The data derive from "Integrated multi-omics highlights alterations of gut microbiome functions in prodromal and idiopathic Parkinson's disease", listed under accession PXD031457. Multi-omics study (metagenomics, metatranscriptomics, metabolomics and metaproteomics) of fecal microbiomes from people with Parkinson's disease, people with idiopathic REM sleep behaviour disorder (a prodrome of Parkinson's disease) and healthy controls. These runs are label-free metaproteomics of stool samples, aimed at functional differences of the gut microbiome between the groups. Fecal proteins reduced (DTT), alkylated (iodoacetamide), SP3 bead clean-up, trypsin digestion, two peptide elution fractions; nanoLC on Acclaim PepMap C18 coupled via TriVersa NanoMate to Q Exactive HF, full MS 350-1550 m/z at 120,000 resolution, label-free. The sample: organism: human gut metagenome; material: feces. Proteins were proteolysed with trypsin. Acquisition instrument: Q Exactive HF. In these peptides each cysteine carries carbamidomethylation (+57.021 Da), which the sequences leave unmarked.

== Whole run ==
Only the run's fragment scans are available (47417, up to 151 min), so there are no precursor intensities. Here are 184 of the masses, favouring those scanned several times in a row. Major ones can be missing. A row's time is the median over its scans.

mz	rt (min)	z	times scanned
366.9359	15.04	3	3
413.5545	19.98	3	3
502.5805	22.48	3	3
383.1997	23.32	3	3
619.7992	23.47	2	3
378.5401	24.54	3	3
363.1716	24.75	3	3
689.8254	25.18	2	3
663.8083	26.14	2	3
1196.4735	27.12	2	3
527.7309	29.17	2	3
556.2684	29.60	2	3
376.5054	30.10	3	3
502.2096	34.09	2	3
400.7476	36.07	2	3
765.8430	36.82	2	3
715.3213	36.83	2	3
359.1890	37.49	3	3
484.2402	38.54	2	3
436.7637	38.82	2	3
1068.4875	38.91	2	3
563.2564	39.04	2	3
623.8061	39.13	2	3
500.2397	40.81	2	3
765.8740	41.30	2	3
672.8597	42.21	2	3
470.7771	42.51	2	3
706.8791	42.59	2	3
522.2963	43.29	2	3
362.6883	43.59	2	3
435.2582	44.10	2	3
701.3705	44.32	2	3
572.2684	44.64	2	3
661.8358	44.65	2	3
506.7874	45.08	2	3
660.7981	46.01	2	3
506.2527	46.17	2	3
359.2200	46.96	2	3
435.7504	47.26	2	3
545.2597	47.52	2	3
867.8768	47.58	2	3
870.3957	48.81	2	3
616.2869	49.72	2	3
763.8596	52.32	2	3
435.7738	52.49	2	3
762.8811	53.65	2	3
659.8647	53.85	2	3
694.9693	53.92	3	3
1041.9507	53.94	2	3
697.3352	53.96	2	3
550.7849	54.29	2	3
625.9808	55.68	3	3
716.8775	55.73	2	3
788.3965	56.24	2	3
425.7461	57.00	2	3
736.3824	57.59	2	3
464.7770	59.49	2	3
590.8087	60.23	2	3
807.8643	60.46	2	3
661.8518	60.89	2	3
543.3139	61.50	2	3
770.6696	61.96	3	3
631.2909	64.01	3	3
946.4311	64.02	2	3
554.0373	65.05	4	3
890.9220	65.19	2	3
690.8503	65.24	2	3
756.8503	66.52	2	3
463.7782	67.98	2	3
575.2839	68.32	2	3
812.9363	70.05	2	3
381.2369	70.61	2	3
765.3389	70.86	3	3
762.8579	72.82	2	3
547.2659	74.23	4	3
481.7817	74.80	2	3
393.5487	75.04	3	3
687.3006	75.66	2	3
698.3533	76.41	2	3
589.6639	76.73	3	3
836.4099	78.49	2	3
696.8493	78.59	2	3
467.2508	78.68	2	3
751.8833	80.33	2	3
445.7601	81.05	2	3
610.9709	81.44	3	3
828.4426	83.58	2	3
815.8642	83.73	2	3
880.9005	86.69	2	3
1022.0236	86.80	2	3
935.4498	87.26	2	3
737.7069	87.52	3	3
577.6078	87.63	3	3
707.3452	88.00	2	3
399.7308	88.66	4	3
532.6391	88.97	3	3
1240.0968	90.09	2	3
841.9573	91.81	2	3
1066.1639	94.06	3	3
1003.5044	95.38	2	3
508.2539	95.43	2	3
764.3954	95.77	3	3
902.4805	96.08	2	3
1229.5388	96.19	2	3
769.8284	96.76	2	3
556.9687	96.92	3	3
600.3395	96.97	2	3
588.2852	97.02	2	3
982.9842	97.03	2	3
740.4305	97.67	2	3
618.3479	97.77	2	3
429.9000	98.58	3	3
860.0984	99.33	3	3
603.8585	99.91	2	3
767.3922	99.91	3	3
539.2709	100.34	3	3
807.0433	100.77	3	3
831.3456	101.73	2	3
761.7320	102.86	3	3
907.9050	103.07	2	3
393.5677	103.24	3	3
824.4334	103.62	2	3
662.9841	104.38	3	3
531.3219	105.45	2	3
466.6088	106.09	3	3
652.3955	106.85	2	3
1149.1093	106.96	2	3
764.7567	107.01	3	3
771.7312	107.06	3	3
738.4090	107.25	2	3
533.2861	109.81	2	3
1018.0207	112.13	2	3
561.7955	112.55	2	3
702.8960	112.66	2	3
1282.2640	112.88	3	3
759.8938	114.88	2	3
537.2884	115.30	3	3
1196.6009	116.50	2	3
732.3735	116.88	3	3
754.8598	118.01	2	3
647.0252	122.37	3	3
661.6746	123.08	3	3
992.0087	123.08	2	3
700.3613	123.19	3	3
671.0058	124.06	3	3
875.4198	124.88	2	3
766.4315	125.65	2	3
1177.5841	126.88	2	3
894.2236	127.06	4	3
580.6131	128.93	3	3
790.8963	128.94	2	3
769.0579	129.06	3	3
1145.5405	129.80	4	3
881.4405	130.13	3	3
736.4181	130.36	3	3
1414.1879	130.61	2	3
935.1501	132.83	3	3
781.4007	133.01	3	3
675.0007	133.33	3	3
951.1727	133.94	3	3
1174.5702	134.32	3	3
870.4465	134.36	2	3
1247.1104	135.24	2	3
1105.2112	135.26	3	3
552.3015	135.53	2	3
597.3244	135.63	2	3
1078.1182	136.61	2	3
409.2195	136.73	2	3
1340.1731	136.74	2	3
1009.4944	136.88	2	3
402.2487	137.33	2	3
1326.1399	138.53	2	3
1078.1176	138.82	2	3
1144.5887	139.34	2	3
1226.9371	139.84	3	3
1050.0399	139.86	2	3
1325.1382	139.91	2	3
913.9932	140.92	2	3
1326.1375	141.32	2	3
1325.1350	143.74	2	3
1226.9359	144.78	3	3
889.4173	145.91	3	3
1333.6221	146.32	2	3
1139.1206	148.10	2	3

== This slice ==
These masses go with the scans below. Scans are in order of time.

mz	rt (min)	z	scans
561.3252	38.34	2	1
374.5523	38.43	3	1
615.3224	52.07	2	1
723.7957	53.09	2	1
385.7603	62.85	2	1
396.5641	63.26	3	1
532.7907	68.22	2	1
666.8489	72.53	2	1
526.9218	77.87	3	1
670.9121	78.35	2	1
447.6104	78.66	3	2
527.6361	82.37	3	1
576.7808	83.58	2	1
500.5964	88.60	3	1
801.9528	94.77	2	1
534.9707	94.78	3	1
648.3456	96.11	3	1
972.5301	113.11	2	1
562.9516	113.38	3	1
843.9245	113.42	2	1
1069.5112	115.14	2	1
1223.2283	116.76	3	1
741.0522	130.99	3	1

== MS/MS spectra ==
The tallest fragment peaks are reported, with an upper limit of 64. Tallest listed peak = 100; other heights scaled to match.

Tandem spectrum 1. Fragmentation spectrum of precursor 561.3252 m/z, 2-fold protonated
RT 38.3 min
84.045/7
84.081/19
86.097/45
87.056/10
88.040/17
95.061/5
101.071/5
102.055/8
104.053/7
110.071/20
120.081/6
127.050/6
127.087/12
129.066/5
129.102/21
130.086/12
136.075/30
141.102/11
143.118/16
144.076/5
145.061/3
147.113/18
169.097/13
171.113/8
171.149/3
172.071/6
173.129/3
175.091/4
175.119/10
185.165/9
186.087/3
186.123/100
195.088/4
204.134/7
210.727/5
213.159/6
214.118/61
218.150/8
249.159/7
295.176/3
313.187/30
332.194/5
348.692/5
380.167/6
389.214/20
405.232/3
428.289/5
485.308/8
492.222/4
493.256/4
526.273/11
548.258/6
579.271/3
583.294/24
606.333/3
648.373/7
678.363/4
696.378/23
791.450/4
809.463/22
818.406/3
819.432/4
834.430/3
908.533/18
Assignment: NVVLLGHGGAGK (0.99)
Interpreted peaks: y1 (147.11), y2 (204.13), y4 (332.19), y5 (389.21), y6 (526.27), y7 (583.29), y8 (696.38), y8 2+ (348.69), y9 (809.46), y9 2+ (405.23), y10 (908.53), b2 (214.12), b3 (313.19), y1-H2O (129.10), y1-NH3 (130.09), b3-H2O (295.18), a1 (87.06), a2 (186.12), GA-CO internal (101.07), GA internal (129.07), LG-CO internal (143.12), LG internal (171.11), VL-CO internal (185.17), GGA internal (186.09), GH internal (195.09), VL internal (213.16), imm. K-NH3 (84.08), imm. L/I (86.10), imm. H (110.07)

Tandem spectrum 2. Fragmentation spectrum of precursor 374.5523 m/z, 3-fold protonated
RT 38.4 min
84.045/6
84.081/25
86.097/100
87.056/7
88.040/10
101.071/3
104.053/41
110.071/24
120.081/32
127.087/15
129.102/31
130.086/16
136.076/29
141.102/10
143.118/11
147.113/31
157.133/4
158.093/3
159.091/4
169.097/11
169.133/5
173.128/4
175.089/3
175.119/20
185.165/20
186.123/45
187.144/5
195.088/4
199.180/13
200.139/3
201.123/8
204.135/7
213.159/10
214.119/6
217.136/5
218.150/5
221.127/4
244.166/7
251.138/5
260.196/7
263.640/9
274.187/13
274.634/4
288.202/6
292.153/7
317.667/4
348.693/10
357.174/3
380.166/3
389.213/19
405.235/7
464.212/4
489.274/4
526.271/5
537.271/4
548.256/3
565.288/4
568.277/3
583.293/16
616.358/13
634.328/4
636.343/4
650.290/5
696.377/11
Same neutral mass as scan 1, at another charge and at about the same time. The peaks in common include scan 1's y1, y2, y5, y6, y7, y8, y8 2+ and y9 2+.
Assignment: NVVLLGHGGAGK (0.99)
Interpreted peaks: y1 (147.11), y2 (204.14), y5 (389.21), y6 (526.27), y6 2+ (263.64), y7 (583.29), y7 2+ (292.15), y8 (696.38), y8 2+ (348.69), y9 2+ (405.24), b2 (214.12), y1-H2O (129.10), y1-NH3 (130.09), a1 (87.06), a2 (186.12), VL-CO internal (185.17), GH internal (195.09), VL internal (213.16), imm. K-NH3 (84.08), imm. L/I (86.10), imm. H (110.07)

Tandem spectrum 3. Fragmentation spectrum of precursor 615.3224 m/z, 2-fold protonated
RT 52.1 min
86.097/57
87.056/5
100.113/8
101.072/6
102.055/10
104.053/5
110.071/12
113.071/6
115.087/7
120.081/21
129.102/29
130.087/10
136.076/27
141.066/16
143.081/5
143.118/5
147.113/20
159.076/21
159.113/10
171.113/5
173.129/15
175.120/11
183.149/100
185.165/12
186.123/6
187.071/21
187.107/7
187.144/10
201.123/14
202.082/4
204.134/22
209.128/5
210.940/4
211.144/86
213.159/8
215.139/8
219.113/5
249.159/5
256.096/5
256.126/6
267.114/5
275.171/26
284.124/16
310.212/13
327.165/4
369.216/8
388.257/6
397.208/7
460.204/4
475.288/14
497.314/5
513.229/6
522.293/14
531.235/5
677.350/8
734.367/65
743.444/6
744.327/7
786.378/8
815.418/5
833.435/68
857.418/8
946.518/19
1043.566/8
Assignment: GEPLVGSDSLAGK (0.99)
Interpreted peaks: y1 (147.11), y2 (204.13), y3 (275.17), y4 (388.26), y5 (475.29), y7 (677.35), y8 (734.37), y9 (833.44), y10 (946.52), y11 (1043.57), y11 2+ (522.29), b2 (187.07), b3 (284.12), b4 (397.21), y1-H2O (129.10), y1-NH3 (130.09), y2-H2O (186.12), y2-NH3 (187.11), y9-H2O (815.42), a2 (159.08), a3 (256.13), a4 (369.22), SL-CO internal (173.13), PL-CO internal (183.15), LV-CO internal (185.17), SL internal (201.12), PL internal (211.14), LV internal (213.16), PLV internal (310.21), imm. L/I (86.10), imm. E (102.06)

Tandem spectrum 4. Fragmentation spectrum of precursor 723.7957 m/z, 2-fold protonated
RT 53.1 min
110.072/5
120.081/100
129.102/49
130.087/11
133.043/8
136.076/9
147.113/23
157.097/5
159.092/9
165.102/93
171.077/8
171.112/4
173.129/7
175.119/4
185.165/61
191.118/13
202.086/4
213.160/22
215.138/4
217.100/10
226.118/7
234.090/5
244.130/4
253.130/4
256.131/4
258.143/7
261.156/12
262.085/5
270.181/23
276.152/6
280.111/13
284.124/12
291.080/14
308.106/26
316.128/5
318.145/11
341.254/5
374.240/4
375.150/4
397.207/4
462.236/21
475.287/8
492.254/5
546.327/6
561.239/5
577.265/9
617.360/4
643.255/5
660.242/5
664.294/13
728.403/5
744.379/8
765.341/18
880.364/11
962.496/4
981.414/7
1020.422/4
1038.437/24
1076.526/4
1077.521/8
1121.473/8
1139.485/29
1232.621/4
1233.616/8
Assignment: FCTGTDTSDWEK (0.99)
Interpreted peaks: y1 (147.11), y2 (276.15), y3 (462.24), y4 (577.27), y5 (664.29), y6 (765.34), y7 (880.36), y8 (981.41), y9 (1038.44), y10 (1139.49), b2 (308.11), y1-H2O (129.10), y1-NH3 (130.09), y2-H2O (258.14), y9-H2O (1020.42), y10-H2O (1121.47), y10-H2O 2+ (561.24), a2 (280.11), CT-CO internal (234.09), CT internal (262.09), WE internal (316.13), TGTD internal (375.15), imm. F (120.08), imm. C(cam) (133.04), imm. W (159.09)

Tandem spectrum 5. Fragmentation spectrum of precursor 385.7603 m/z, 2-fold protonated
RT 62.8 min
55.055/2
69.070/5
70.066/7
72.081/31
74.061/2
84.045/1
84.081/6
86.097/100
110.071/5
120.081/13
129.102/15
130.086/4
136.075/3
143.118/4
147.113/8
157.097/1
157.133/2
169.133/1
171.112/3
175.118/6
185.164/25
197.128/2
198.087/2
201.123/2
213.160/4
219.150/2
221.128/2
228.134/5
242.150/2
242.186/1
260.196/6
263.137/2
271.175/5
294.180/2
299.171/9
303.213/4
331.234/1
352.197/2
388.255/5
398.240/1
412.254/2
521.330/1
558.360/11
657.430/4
Assignment: IVGLGALK (0.85); or IVIGQIK (0.10)
Interpreted peaks under the best match: y1 (147.11), y2 (260.20), y3 (331.23), y4 (388.26), y6 (558.36), y7 (657.43), b2 (213.16), y1-H2O (129.10), y1-NH3 (130.09), a2 (185.16), a3 (242.19), GL-CO internal (143.12), VG internal (157.10), GL internal (171.11), GLG internal (228.13), LGA internal (242.15), GLGA internal (299.17), imm. V (72.08), imm. K-NH3 (84.08), imm. L/I (86.10)

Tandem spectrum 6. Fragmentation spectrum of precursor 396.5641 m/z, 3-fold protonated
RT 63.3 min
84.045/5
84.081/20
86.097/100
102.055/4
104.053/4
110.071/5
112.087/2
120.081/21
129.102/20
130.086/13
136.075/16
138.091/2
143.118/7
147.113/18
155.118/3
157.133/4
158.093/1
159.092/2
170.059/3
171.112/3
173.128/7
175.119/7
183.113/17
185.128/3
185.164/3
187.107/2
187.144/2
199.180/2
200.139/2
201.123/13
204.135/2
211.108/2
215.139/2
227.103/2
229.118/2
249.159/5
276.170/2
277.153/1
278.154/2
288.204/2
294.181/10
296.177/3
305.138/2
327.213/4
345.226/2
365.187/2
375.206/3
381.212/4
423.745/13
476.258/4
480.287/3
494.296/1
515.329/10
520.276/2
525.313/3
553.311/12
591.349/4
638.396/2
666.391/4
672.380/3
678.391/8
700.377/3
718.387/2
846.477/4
Assignment: EVIGIRPEFK (0.90)
Interpreted peaks: y1 (147.11), y2 (294.18), y4 (520.28), y7 (846.48), y7 2+ (423.75), y8 2+ (480.29), b2 (229.12), y1-H2O (129.10), y1-NH3 (130.09), y2-H2O (276.17), y2-NH3 (277.15), b2-H2O (211.11), b4-H2O (381.21), b5-H2O (494.30), a1 (102.06), a2 (201.12), IG-CO internal (143.12), IG internal (171.11), PE internal (227.10), GIR internal (327.21), imm. E-H2O (84.05), imm. K-NH3 (84.08), imm. L/I (86.10), imm. R-NH3 (112.09), imm. F (120.08)

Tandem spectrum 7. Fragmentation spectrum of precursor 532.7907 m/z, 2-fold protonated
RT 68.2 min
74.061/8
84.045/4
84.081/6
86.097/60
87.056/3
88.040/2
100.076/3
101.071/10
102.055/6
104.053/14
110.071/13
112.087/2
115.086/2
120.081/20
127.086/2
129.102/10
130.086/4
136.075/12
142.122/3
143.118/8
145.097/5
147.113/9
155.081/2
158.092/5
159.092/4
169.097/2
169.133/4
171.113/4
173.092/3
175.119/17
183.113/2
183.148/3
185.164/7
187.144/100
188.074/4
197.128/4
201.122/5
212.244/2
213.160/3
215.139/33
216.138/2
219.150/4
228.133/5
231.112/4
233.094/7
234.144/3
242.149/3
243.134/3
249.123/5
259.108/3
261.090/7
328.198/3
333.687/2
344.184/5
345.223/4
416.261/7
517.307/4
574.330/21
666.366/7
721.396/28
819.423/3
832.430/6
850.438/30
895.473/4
Assignment: TLEFGTAGLR (0.99)
Interpreted peaks: y1 (175.12), y3 (345.22), y4 (416.26), y5 (517.31), y6 (574.33), y7 (721.40), y8 (850.44), b2 (215.14), b3 (344.18), y1-NH3 (158.09), y3-NH3 (328.20), y8-H2O (832.43), b2-H2O (197.13), a1 (74.06), a2 (187.14), GL-CO internal (143.12), TA-CO internal (145.10), TA-H2O internal (155.08), GL internal (171.11), TA internal (173.09), AGL internal (242.15), LE internal (243.13), imm. E-H2O (84.05), imm. L/I (86.10), imm. E (102.06), imm. R-NH3 (112.09), imm. F (120.08)

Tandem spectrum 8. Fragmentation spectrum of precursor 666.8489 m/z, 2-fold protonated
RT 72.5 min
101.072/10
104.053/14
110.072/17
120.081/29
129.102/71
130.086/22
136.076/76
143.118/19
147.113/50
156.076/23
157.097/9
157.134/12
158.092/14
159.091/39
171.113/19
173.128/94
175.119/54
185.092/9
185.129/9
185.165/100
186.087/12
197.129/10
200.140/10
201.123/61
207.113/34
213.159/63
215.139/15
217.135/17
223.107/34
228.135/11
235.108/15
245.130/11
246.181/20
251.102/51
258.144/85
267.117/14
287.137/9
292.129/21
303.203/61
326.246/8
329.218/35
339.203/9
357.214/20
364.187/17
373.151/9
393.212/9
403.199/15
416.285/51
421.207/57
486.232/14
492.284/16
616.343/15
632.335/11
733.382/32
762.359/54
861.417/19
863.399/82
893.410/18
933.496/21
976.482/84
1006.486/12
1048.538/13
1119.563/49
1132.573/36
Assignment: SLGVITGNTWER (0.99)
Interpreted peaks: y1 (175.12), y6 (762.36), y7 (863.40), y8 (976.48), y10 (1132.57), b2 (201.12), b3 (258.14), b4 (357.21), y1-NH3 (158.09), y2-NH3 (287.14), b4-H2O (339.20), a2 (173.13), a4 (329.22), imm. W (159.09)
Apparently also in the isolation window: LVADSITSQLER, charge 2, m/z 666.36; its peaks: b2 (213.16), y5 (632.34), y6 (733.38), y8 (933.50), y10 (1119.56)

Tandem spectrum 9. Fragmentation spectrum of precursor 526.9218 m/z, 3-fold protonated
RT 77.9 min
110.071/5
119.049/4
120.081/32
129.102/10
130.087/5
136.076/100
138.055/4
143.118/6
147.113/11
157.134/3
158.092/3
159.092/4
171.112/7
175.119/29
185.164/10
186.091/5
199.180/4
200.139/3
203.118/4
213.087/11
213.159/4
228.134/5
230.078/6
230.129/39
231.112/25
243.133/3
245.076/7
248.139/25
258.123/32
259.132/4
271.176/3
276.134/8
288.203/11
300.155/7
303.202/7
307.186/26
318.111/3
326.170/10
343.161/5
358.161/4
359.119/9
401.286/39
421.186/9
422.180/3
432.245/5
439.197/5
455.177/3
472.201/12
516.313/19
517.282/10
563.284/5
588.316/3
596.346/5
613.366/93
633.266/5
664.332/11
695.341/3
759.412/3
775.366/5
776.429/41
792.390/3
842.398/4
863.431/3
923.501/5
Assignment: INDEIMAQTMEGVK (0.90)
Interpreted peaks: y1 (147.11), y3 (303.20), y4 (432.25), y5 (563.28), y6 (664.33), y7 (792.39), y8 (863.43), b2 (228.13), b3 (343.16), b4 (472.20), y1-H2O (129.10), y1-NH3 (130.09), y7-NH3 (775.37), b4-NH3 (455.18), a2 (200.14)

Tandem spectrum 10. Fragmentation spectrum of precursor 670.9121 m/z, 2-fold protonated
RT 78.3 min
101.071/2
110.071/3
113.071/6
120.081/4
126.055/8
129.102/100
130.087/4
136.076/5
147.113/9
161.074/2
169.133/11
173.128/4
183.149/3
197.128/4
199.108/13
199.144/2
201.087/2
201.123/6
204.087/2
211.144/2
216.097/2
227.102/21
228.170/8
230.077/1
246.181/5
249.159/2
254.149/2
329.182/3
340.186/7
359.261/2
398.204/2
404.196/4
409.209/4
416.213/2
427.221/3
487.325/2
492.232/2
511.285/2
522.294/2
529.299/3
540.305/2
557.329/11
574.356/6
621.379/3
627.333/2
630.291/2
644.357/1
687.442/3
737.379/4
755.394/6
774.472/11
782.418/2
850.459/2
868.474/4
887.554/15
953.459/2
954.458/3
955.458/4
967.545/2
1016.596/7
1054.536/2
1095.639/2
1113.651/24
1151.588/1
Assignment: VKPELSLSQIVK (0.99)
Interpreted peaks: y1 (147.11), y2 (246.18), y3 (359.26), y4 (487.33), y5 (574.36), y6 (687.44), y7 (774.47), y8 (887.55), y9 (1016.60), y10 (1113.65), y10 2+ (557.33), y11 2+ (621.38), b2 (228.17), b10 (1095.64), y1-H2O (129.10), y1-NH3 (130.09), b2-NH3 (211.14), LSQ internal (329.18), PEL internal (340.19), SLSQ internal (416.21), PELS internal (427.22), PELSL internal (540.31), PELSLS internal (627.33), imm. Q (101.07)

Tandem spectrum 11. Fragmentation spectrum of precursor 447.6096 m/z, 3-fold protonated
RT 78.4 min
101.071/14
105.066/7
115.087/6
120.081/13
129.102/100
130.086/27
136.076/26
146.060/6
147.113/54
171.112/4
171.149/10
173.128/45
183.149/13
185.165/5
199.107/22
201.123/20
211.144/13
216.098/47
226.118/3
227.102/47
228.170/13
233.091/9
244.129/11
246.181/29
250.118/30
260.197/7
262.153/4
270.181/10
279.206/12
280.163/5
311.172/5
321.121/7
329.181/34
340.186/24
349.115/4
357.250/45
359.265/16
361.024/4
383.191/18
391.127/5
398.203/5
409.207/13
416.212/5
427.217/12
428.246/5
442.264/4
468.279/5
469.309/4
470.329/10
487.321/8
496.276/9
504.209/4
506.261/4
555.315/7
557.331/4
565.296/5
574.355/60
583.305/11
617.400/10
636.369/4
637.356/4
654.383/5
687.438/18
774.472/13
The same neutral mass as scan 10, at another charge and at about the same time. The peaks in common include scan 10's y1, y2, y3, y4, y5, y6, y7 and y10 2+.
Assignment: VKPELSLSQIVK (0.99)
Interpreted peaks: y1 (147.11), y2 (246.18), y3 (359.27), y4 (487.32), y5 (574.36), y6 (687.44), y7 (774.47), y10 2+ (557.33), b2 (228.17), b6 (654.38), y1-H2O (129.10), y1-NH3 (130.09), b2-NH3 (211.14), b6-H2O (636.37), b6-NH3 (637.36), LSQ-H2O internal (311.17), LSQ internal (329.18), PEL internal (340.19), SLSQ internal (416.21), PELS internal (427.22), LSQI internal (442.26), KPEL internal (468.28), imm. Q (101.07)

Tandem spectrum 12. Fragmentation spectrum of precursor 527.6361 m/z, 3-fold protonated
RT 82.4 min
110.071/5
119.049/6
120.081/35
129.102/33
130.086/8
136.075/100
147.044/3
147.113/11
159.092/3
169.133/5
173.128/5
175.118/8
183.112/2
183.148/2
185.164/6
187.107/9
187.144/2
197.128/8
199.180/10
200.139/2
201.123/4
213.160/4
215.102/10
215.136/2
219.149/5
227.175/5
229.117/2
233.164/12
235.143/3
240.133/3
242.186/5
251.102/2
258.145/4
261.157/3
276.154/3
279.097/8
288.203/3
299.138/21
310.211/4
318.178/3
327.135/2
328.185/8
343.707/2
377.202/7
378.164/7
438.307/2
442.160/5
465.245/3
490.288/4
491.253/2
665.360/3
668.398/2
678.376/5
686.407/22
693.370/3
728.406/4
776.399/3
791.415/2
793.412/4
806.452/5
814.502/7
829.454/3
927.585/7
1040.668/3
Assignment: no peptide assigned

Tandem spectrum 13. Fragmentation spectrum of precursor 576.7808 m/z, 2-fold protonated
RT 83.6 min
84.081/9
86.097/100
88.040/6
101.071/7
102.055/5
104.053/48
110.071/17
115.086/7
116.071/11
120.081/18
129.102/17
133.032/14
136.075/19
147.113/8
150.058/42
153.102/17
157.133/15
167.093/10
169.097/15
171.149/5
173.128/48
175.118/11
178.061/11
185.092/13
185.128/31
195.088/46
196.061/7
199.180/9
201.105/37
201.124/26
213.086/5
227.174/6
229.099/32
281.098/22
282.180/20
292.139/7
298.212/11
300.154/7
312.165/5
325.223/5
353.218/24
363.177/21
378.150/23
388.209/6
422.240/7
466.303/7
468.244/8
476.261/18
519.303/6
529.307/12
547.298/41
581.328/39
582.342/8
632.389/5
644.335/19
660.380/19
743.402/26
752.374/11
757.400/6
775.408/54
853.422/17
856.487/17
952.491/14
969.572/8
Assignment: GHPALALDPMM (0.99)
Interpreted peaks: y1 (150.06), y2 (281.10), y3 (378.15), b2 (195.09), b3 (292.14), b4 (363.18), b5 (476.26), b6 (547.30), b7 (660.38), b8 (775.41), b8 2+ (388.21), b8-H2O (757.40), a2 (167.09), a6 (519.30), a7 (632.39), AL-CO internal (157.13), PA internal (169.10), DP-CO internal (185.09), AL internal (185.13), PM-CO internal (201.11), DP internal (213.09), PM internal (229.10), PAL internal (282.18), LAL internal (298.21), ALD internal (300.15), PALA internal (353.22), PALAL internal (466.30), PALALD internal (581.33), imm. L/I (86.10), imm. D (88.04), imm. M (104.05), imm. H (110.07)

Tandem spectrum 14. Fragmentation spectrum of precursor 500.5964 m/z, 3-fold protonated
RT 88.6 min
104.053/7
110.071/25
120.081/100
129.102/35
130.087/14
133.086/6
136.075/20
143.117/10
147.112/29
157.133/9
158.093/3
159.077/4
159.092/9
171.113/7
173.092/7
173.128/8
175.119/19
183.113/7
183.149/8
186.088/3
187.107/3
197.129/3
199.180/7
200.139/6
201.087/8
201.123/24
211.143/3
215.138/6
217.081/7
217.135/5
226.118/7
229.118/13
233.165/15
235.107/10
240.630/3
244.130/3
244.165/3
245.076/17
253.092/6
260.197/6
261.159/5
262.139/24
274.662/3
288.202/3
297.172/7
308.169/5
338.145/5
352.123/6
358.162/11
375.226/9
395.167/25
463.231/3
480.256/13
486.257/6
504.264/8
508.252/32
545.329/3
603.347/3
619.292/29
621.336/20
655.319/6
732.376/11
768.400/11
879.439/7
Assignment: AEHGIIFIDEIDK (0.99)
Interpreted peaks: y1 (147.11), y2 (262.14), y3 (375.23), y4 (504.26), y5 (619.29), y6 (732.38), y7 (879.44), b2 (201.09), b3 (338.15), b4 (395.17), b5 (508.25), b6 (621.34), b7 (768.40), y1-H2O (129.10), y1-NH3 (130.09), y2-H2O (244.13), y4-H2O (486.26), a2 (173.09), a5 (480.26), GI-CO internal (143.12), GI internal (171.11), ID-CO internal (201.12), DE-CO internal (217.08), ID internal (229.12), IF-CO internal (233.17), DE internal (245.08), IF internal (261.16), HGI internal (308.17), IDE internal (358.16), imm. H (110.07), imm. F (120.08)

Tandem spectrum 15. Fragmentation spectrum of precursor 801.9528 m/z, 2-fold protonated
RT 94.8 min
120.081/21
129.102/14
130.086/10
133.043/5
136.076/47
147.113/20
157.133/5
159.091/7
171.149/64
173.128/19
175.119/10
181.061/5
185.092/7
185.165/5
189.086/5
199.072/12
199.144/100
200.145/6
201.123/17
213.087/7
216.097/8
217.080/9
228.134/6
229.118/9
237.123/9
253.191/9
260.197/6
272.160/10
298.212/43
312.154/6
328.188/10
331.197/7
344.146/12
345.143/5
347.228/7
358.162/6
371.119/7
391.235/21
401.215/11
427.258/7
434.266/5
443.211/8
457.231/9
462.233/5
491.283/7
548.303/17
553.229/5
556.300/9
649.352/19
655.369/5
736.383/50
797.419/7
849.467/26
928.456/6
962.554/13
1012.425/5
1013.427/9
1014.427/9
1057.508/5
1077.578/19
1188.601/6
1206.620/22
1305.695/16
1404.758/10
Assignment: VVVVEDLISTGGSSLK (0.99)
Interpreted peaks: y1 (147.11), y2 (260.20), y3 (347.23), y5 (491.28), y6 (548.30), y7 (649.35), y8 (736.38), y9 (849.47), y10 (962.55), y11 (1077.58), y12 (1206.62), y13 (1305.70), y14 (1404.76), b2 (199.14), b3 (298.21), y1-H2O (129.10), y1-NH3 (130.09), y12-H2O (1188.60), a2 (171.15), IS-CO internal (173.13), ST internal (189.09), IS internal (201.12), TGG internal (216.10), VE internal (229.12), VVE internal (328.19), VED internal (344.15), EDL internal (358.16), VVVE internal (427.26), VVED internal (443.21), VEDL internal (457.23)

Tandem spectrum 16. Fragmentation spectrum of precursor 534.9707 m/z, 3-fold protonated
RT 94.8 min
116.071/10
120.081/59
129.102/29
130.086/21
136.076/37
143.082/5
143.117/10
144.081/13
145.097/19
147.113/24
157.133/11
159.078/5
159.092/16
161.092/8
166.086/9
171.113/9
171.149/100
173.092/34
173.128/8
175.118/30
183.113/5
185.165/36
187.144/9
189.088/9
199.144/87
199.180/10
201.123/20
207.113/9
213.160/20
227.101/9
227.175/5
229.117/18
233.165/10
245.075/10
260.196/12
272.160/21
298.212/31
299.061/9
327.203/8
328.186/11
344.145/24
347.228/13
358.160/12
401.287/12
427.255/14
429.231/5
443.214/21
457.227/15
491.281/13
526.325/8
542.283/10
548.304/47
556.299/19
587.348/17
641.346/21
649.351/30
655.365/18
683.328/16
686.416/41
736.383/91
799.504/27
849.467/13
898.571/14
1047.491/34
The same neutral mass as scan 15, at another charge and at about the same time. Recurring here: scan 15's y1, y2, y3, y5, y6, y7, y8 and y9.
Assignment: VVVVEDLISTGGSSLK (0.99)
Interpreted peaks: y1 (147.11), y2 (260.20), y3 (347.23), y5 (491.28), y6 (548.30), y7 (649.35), y8 (736.38), y9 (849.47), b2 (199.14), b3 (298.21), b5 (526.33), b6 (641.35), y1-H2O (129.10), y1-NH3 (130.09), a2 (171.15), VVE internal (328.19), VED internal (344.15), EDL internal (358.16), VVVE internal (427.26), DLIS internal (429.23), VVED internal (443.21), VEDL internal (457.23)

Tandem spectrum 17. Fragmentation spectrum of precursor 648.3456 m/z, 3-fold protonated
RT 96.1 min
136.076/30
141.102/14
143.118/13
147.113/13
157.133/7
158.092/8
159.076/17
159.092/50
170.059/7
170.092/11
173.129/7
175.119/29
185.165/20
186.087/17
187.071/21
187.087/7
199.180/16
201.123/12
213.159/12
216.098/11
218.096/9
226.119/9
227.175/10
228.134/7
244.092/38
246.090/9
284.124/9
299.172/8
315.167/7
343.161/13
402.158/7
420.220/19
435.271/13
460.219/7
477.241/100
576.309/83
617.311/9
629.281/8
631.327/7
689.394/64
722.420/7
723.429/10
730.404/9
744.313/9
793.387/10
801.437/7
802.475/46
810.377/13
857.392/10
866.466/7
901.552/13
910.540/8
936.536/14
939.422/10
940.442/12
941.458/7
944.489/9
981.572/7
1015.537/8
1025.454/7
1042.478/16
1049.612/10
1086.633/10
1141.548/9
Assignment: DAGVTNADLGQVLLVGGSTR (0.99)
Interpreted peaks: y1 (175.12), y4 (420.22), y5 (477.24), y6 (576.31), y7 (689.39), y8 (802.48), y9 (901.55), y11 (1086.63), b2 (187.07), b3 (244.09), b4 (343.16), b8 (744.31), b9 (857.39), b11 (1042.48), b12 (1141.55), y1-NH3 (158.09), y5-NH3 (460.22), b11-NH3 (1025.45), a2 (159.08), a3 (216.10), a4 (315.17), VT-CO internal (173.13), VL-CO internal (185.17), NA internal (186.09), LL-CO internal (199.18), VT internal (201.12), VL internal (213.16), LL internal (227.18), QV internal (228.13), LGQ internal (299.17), TNAD internal (402.16)

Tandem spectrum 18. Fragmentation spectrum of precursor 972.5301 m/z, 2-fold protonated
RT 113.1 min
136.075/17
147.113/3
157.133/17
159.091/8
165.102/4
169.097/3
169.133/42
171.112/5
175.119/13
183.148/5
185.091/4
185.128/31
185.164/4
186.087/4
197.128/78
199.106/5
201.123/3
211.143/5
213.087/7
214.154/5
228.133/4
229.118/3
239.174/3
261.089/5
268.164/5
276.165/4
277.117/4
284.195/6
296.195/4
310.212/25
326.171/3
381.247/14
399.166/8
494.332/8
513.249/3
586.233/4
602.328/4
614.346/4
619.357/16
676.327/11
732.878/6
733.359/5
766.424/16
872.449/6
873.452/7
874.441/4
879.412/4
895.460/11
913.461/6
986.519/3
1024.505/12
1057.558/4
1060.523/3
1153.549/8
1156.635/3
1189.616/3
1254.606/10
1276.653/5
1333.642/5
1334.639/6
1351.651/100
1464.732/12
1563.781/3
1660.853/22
Assignment: ALVPVLPSE[+14.0157]EEFPYAIR (0.50); or anything else (0.50)
Interpreted peaks: y1 (175.12), y5 (619.36), y6 (766.42), y7 (895.46), y8 (1024.51), y10 (1254.61), y11 (1351.65), y11 2+ (676.33), y12 (1464.73), y12 2+ (732.88), y13 (1563.78), y14 (1660.85), b2 (185.13), b3 (284.20), b4 (381.25), y5-NH3 (602.33), y11-H2O (1333.64), y11-NH3 (1334.64), a2 (157.13), VP-CO internal (169.13), LP-CO internal (183.15), PS internal (185.09), VP internal (197.13), LP internal (211.14), EF internal (277.12), VPV internal (296.20), LVP internal (310.21), PSE[+14.0157]EE internal (586.23), imm. Y (136.08)

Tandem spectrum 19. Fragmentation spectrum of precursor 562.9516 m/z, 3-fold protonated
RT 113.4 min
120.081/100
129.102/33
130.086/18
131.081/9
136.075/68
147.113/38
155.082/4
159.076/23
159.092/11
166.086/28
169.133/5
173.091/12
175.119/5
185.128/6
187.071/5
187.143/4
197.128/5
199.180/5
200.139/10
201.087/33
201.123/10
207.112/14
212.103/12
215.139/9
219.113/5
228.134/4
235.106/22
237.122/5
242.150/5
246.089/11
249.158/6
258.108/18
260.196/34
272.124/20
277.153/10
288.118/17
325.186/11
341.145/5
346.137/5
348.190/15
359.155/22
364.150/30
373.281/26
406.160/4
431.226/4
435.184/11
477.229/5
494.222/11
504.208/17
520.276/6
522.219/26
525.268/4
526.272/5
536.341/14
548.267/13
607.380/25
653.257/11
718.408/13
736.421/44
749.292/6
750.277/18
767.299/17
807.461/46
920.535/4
Assignment: TGEAYMNLAEAYLLK (0.99)
Interpreted peaks: y1 (147.11), y2 (260.20), y3 (373.28), y3 2+ (187.14), y4 (536.34), y5 (607.38), y6 (736.42), y7 (807.46), y8 (920.54), b2 (159.08), b3 (288.12), b4 (359.16), b5 (522.22), b6 (653.26), b7 (767.30), y1-H2O (129.10), y1-NH3 (130.09), y6-H2O (718.41), b4-H2O (341.15), b5-H2O (504.21), b7-H2O (749.29), b7-NH3 (750.28), a2 (131.08), a5 (494.22), EA-CO internal (173.09), LA internal (185.13), GE internal (187.07), NL-CO internal (200.14), EA internal (201.09), AY-CO internal (207.11), NL internal (228.13), AY internal (235.11), MN internal (246.09), YL-CO internal (249.16), GEA internal (258.11), AEA internal (272.12), YL internal (277.15), EAY-H2O internal (346.14), AYL internal (348.19), EAY internal (364.15), AEAY internal (435.18), EAYL internal (477.23), imm. Y (136.08)

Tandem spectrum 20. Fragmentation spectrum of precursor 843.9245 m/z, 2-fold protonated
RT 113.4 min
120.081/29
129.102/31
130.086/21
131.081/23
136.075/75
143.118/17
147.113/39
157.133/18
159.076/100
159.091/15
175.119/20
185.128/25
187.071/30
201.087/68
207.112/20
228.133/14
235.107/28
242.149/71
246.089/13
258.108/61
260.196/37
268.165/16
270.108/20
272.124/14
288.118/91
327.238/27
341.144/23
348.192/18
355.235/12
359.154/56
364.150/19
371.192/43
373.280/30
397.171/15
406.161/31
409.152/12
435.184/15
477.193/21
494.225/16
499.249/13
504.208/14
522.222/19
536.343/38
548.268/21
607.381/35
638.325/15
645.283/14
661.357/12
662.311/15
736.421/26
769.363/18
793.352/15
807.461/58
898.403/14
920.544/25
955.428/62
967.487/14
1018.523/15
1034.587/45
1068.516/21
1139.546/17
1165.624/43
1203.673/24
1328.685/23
The same neutral mass as scan 19, at another charge and at about the same time. The peaks in common include that scan's y1, y2, y3, y4, y5, y6, y7 and y8.
Assignment: TGEAYMNLAEAYLLK (0.99)
Interpreted peaks: y1 (147.11), y2 (260.20), y3 (373.28), y4 (536.34), y5 (607.38), y6 (736.42), y7 (807.46), y8 (920.54), y9 (1034.59), y10 (1165.62), y11 (1328.69), b2 (159.08), b3 (288.12), b4 (359.15), b5 (522.22), y1-H2O (129.10), y1-NH3 (130.09), b3-H2O (270.11), b4-H2O (341.14), b5-H2O (504.21), a2 (131.08), a5 (494.23), GE internal (187.07), EA internal (201.09), AY-CO internal (207.11), NL internal (228.13), AY internal (235.11), MN internal (246.09), GEA internal (258.11), AEA internal (272.12), AYL internal (348.19), EAY internal (364.15), YMN internal (409.15), AEAY internal (435.18), imm. Y (136.08)
Apparently also in the isolation window: ALGIPVALTNDANAAALGEMTYGAAR, charge 3, m/z 844.44; its peaks: y1 (175.12), b2 (185.13), b3 (242.15), b4 (355.24), y6 (638.33), y7 (769.36), y8 (898.40), y9 (955.43), y10 (1068.52), y11 (1139.55)

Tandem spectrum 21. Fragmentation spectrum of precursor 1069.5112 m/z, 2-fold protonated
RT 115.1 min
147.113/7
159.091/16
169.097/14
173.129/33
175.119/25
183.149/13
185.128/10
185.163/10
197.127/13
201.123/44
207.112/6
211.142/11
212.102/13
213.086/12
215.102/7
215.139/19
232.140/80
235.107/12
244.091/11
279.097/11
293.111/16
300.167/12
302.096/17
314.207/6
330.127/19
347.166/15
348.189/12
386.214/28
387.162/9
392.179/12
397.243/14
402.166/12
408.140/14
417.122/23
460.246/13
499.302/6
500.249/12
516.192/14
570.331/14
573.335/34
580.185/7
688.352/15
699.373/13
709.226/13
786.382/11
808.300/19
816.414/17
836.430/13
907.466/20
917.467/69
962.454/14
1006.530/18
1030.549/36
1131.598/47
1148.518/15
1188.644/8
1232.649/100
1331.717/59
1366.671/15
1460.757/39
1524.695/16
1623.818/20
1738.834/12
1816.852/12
Assignment: IWEAIYNVADEEIWETR via the M+1 peak (0.40); or anything else (0.60)
Interpreted peaks: y1 (175.12), y7 (962.45), y9 (1148.52), y12 (1524.70), b2 (300.17), b4 (500.25), imm. W (159.09)

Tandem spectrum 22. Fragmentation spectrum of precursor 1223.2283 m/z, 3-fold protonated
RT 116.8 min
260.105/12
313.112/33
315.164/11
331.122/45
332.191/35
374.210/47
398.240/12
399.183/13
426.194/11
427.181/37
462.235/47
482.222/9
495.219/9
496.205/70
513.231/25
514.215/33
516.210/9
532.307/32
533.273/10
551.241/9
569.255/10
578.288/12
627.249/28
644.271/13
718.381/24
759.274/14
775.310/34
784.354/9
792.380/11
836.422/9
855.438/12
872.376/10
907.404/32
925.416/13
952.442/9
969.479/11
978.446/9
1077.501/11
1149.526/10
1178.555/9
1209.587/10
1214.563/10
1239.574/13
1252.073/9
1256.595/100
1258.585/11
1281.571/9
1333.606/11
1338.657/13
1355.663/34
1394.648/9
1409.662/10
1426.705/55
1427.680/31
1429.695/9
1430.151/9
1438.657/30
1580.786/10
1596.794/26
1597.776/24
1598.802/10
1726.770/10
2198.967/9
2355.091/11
Assignment: QSDLSMMPIYFGVDDENEGLAVGTENHWTVNAK (0.90)
Interpreted peaks: y3 (332.19), y5 (532.31), y6 (718.38), y7 (855.44), y8 (969.48), y11 (1256.60), y12 (1355.66), y13 (1426.71), y15 (1596.79), y20 (2198.97), y21 2+ (1149.53), y22 (2355.09), y31 2+ (1726.77), b3 (331.12), y3-NH3 (315.16), y8-NH3 (952.44), y11-NH3 (1239.57), y12-NH3 (1338.66), y13-NH3 (1409.66), b3-H2O (313.11), b4-H2O (426.19), b4-NH3 (427.18), b5-H2O (513.23), b5-NH3 (514.22), b6-H2O (644.27), b7-H2O (775.31), PIYFG internal (578.29)

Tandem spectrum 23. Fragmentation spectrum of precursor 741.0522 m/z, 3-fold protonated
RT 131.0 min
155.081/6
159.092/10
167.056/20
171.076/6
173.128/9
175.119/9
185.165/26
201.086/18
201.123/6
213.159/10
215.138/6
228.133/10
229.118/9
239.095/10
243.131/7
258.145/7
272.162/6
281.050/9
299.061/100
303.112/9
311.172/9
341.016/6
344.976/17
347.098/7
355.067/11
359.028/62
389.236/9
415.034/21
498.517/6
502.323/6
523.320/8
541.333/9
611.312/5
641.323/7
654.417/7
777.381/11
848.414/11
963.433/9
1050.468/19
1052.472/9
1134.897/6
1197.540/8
Assignment: IVLNTIVAEAFSDACDILEK (0.99)
Interpreted peaks: y3 (389.24), y4 (502.32), y6 (777.38), y7 (848.41), y8 (963.43), y9 (1050.47), y10 (1197.54), b2 (213.16), b5 (541.33), b6 (654.42), y2-H2O (258.15), b5-H2O (523.32), a2 (185.17), DAC internal (347.10)

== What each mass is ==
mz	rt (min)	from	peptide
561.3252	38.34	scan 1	NVVLLGHGGAGK
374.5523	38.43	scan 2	NVVLLGHGGAGK
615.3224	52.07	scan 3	GEPLVGSDSLAGK
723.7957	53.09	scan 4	FCTGTDTSDWEK
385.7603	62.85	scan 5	IVGLGALK
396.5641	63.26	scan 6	EVIGIRPEFK
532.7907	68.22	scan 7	TLEFGTAGLR
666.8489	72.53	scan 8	SLGVITGNTWER
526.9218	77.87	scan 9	INDEIMAQTMEGVK
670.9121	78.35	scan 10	VKPELSLSQIVK
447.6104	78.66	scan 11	VKPELSLSQIVK
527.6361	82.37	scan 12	unknown
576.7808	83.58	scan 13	GHPALALDPMM
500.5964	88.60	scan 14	AEHGIIFIDEIDK
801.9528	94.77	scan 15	VVVVEDLISTGGSSLK
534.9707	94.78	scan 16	VVVVEDLISTGGSSLK
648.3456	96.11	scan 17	DAGVTNADLGQVLLVGGSTR
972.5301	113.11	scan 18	ALVPVLPSE[+14.0157]EEFPYAIR (only a guess)
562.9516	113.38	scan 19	TGEAYMNLAEAYLLK
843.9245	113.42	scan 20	TGEAYMNLAEAYLLK
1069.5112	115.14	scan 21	IWEAIYNVADEEIWETR via the M+1 peak (only a guess)
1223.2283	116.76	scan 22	QSDLSMMPIYFGVDDENEGLAVGTENHWTVNAK
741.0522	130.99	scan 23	IVLNTIVAEAFSDACDILEK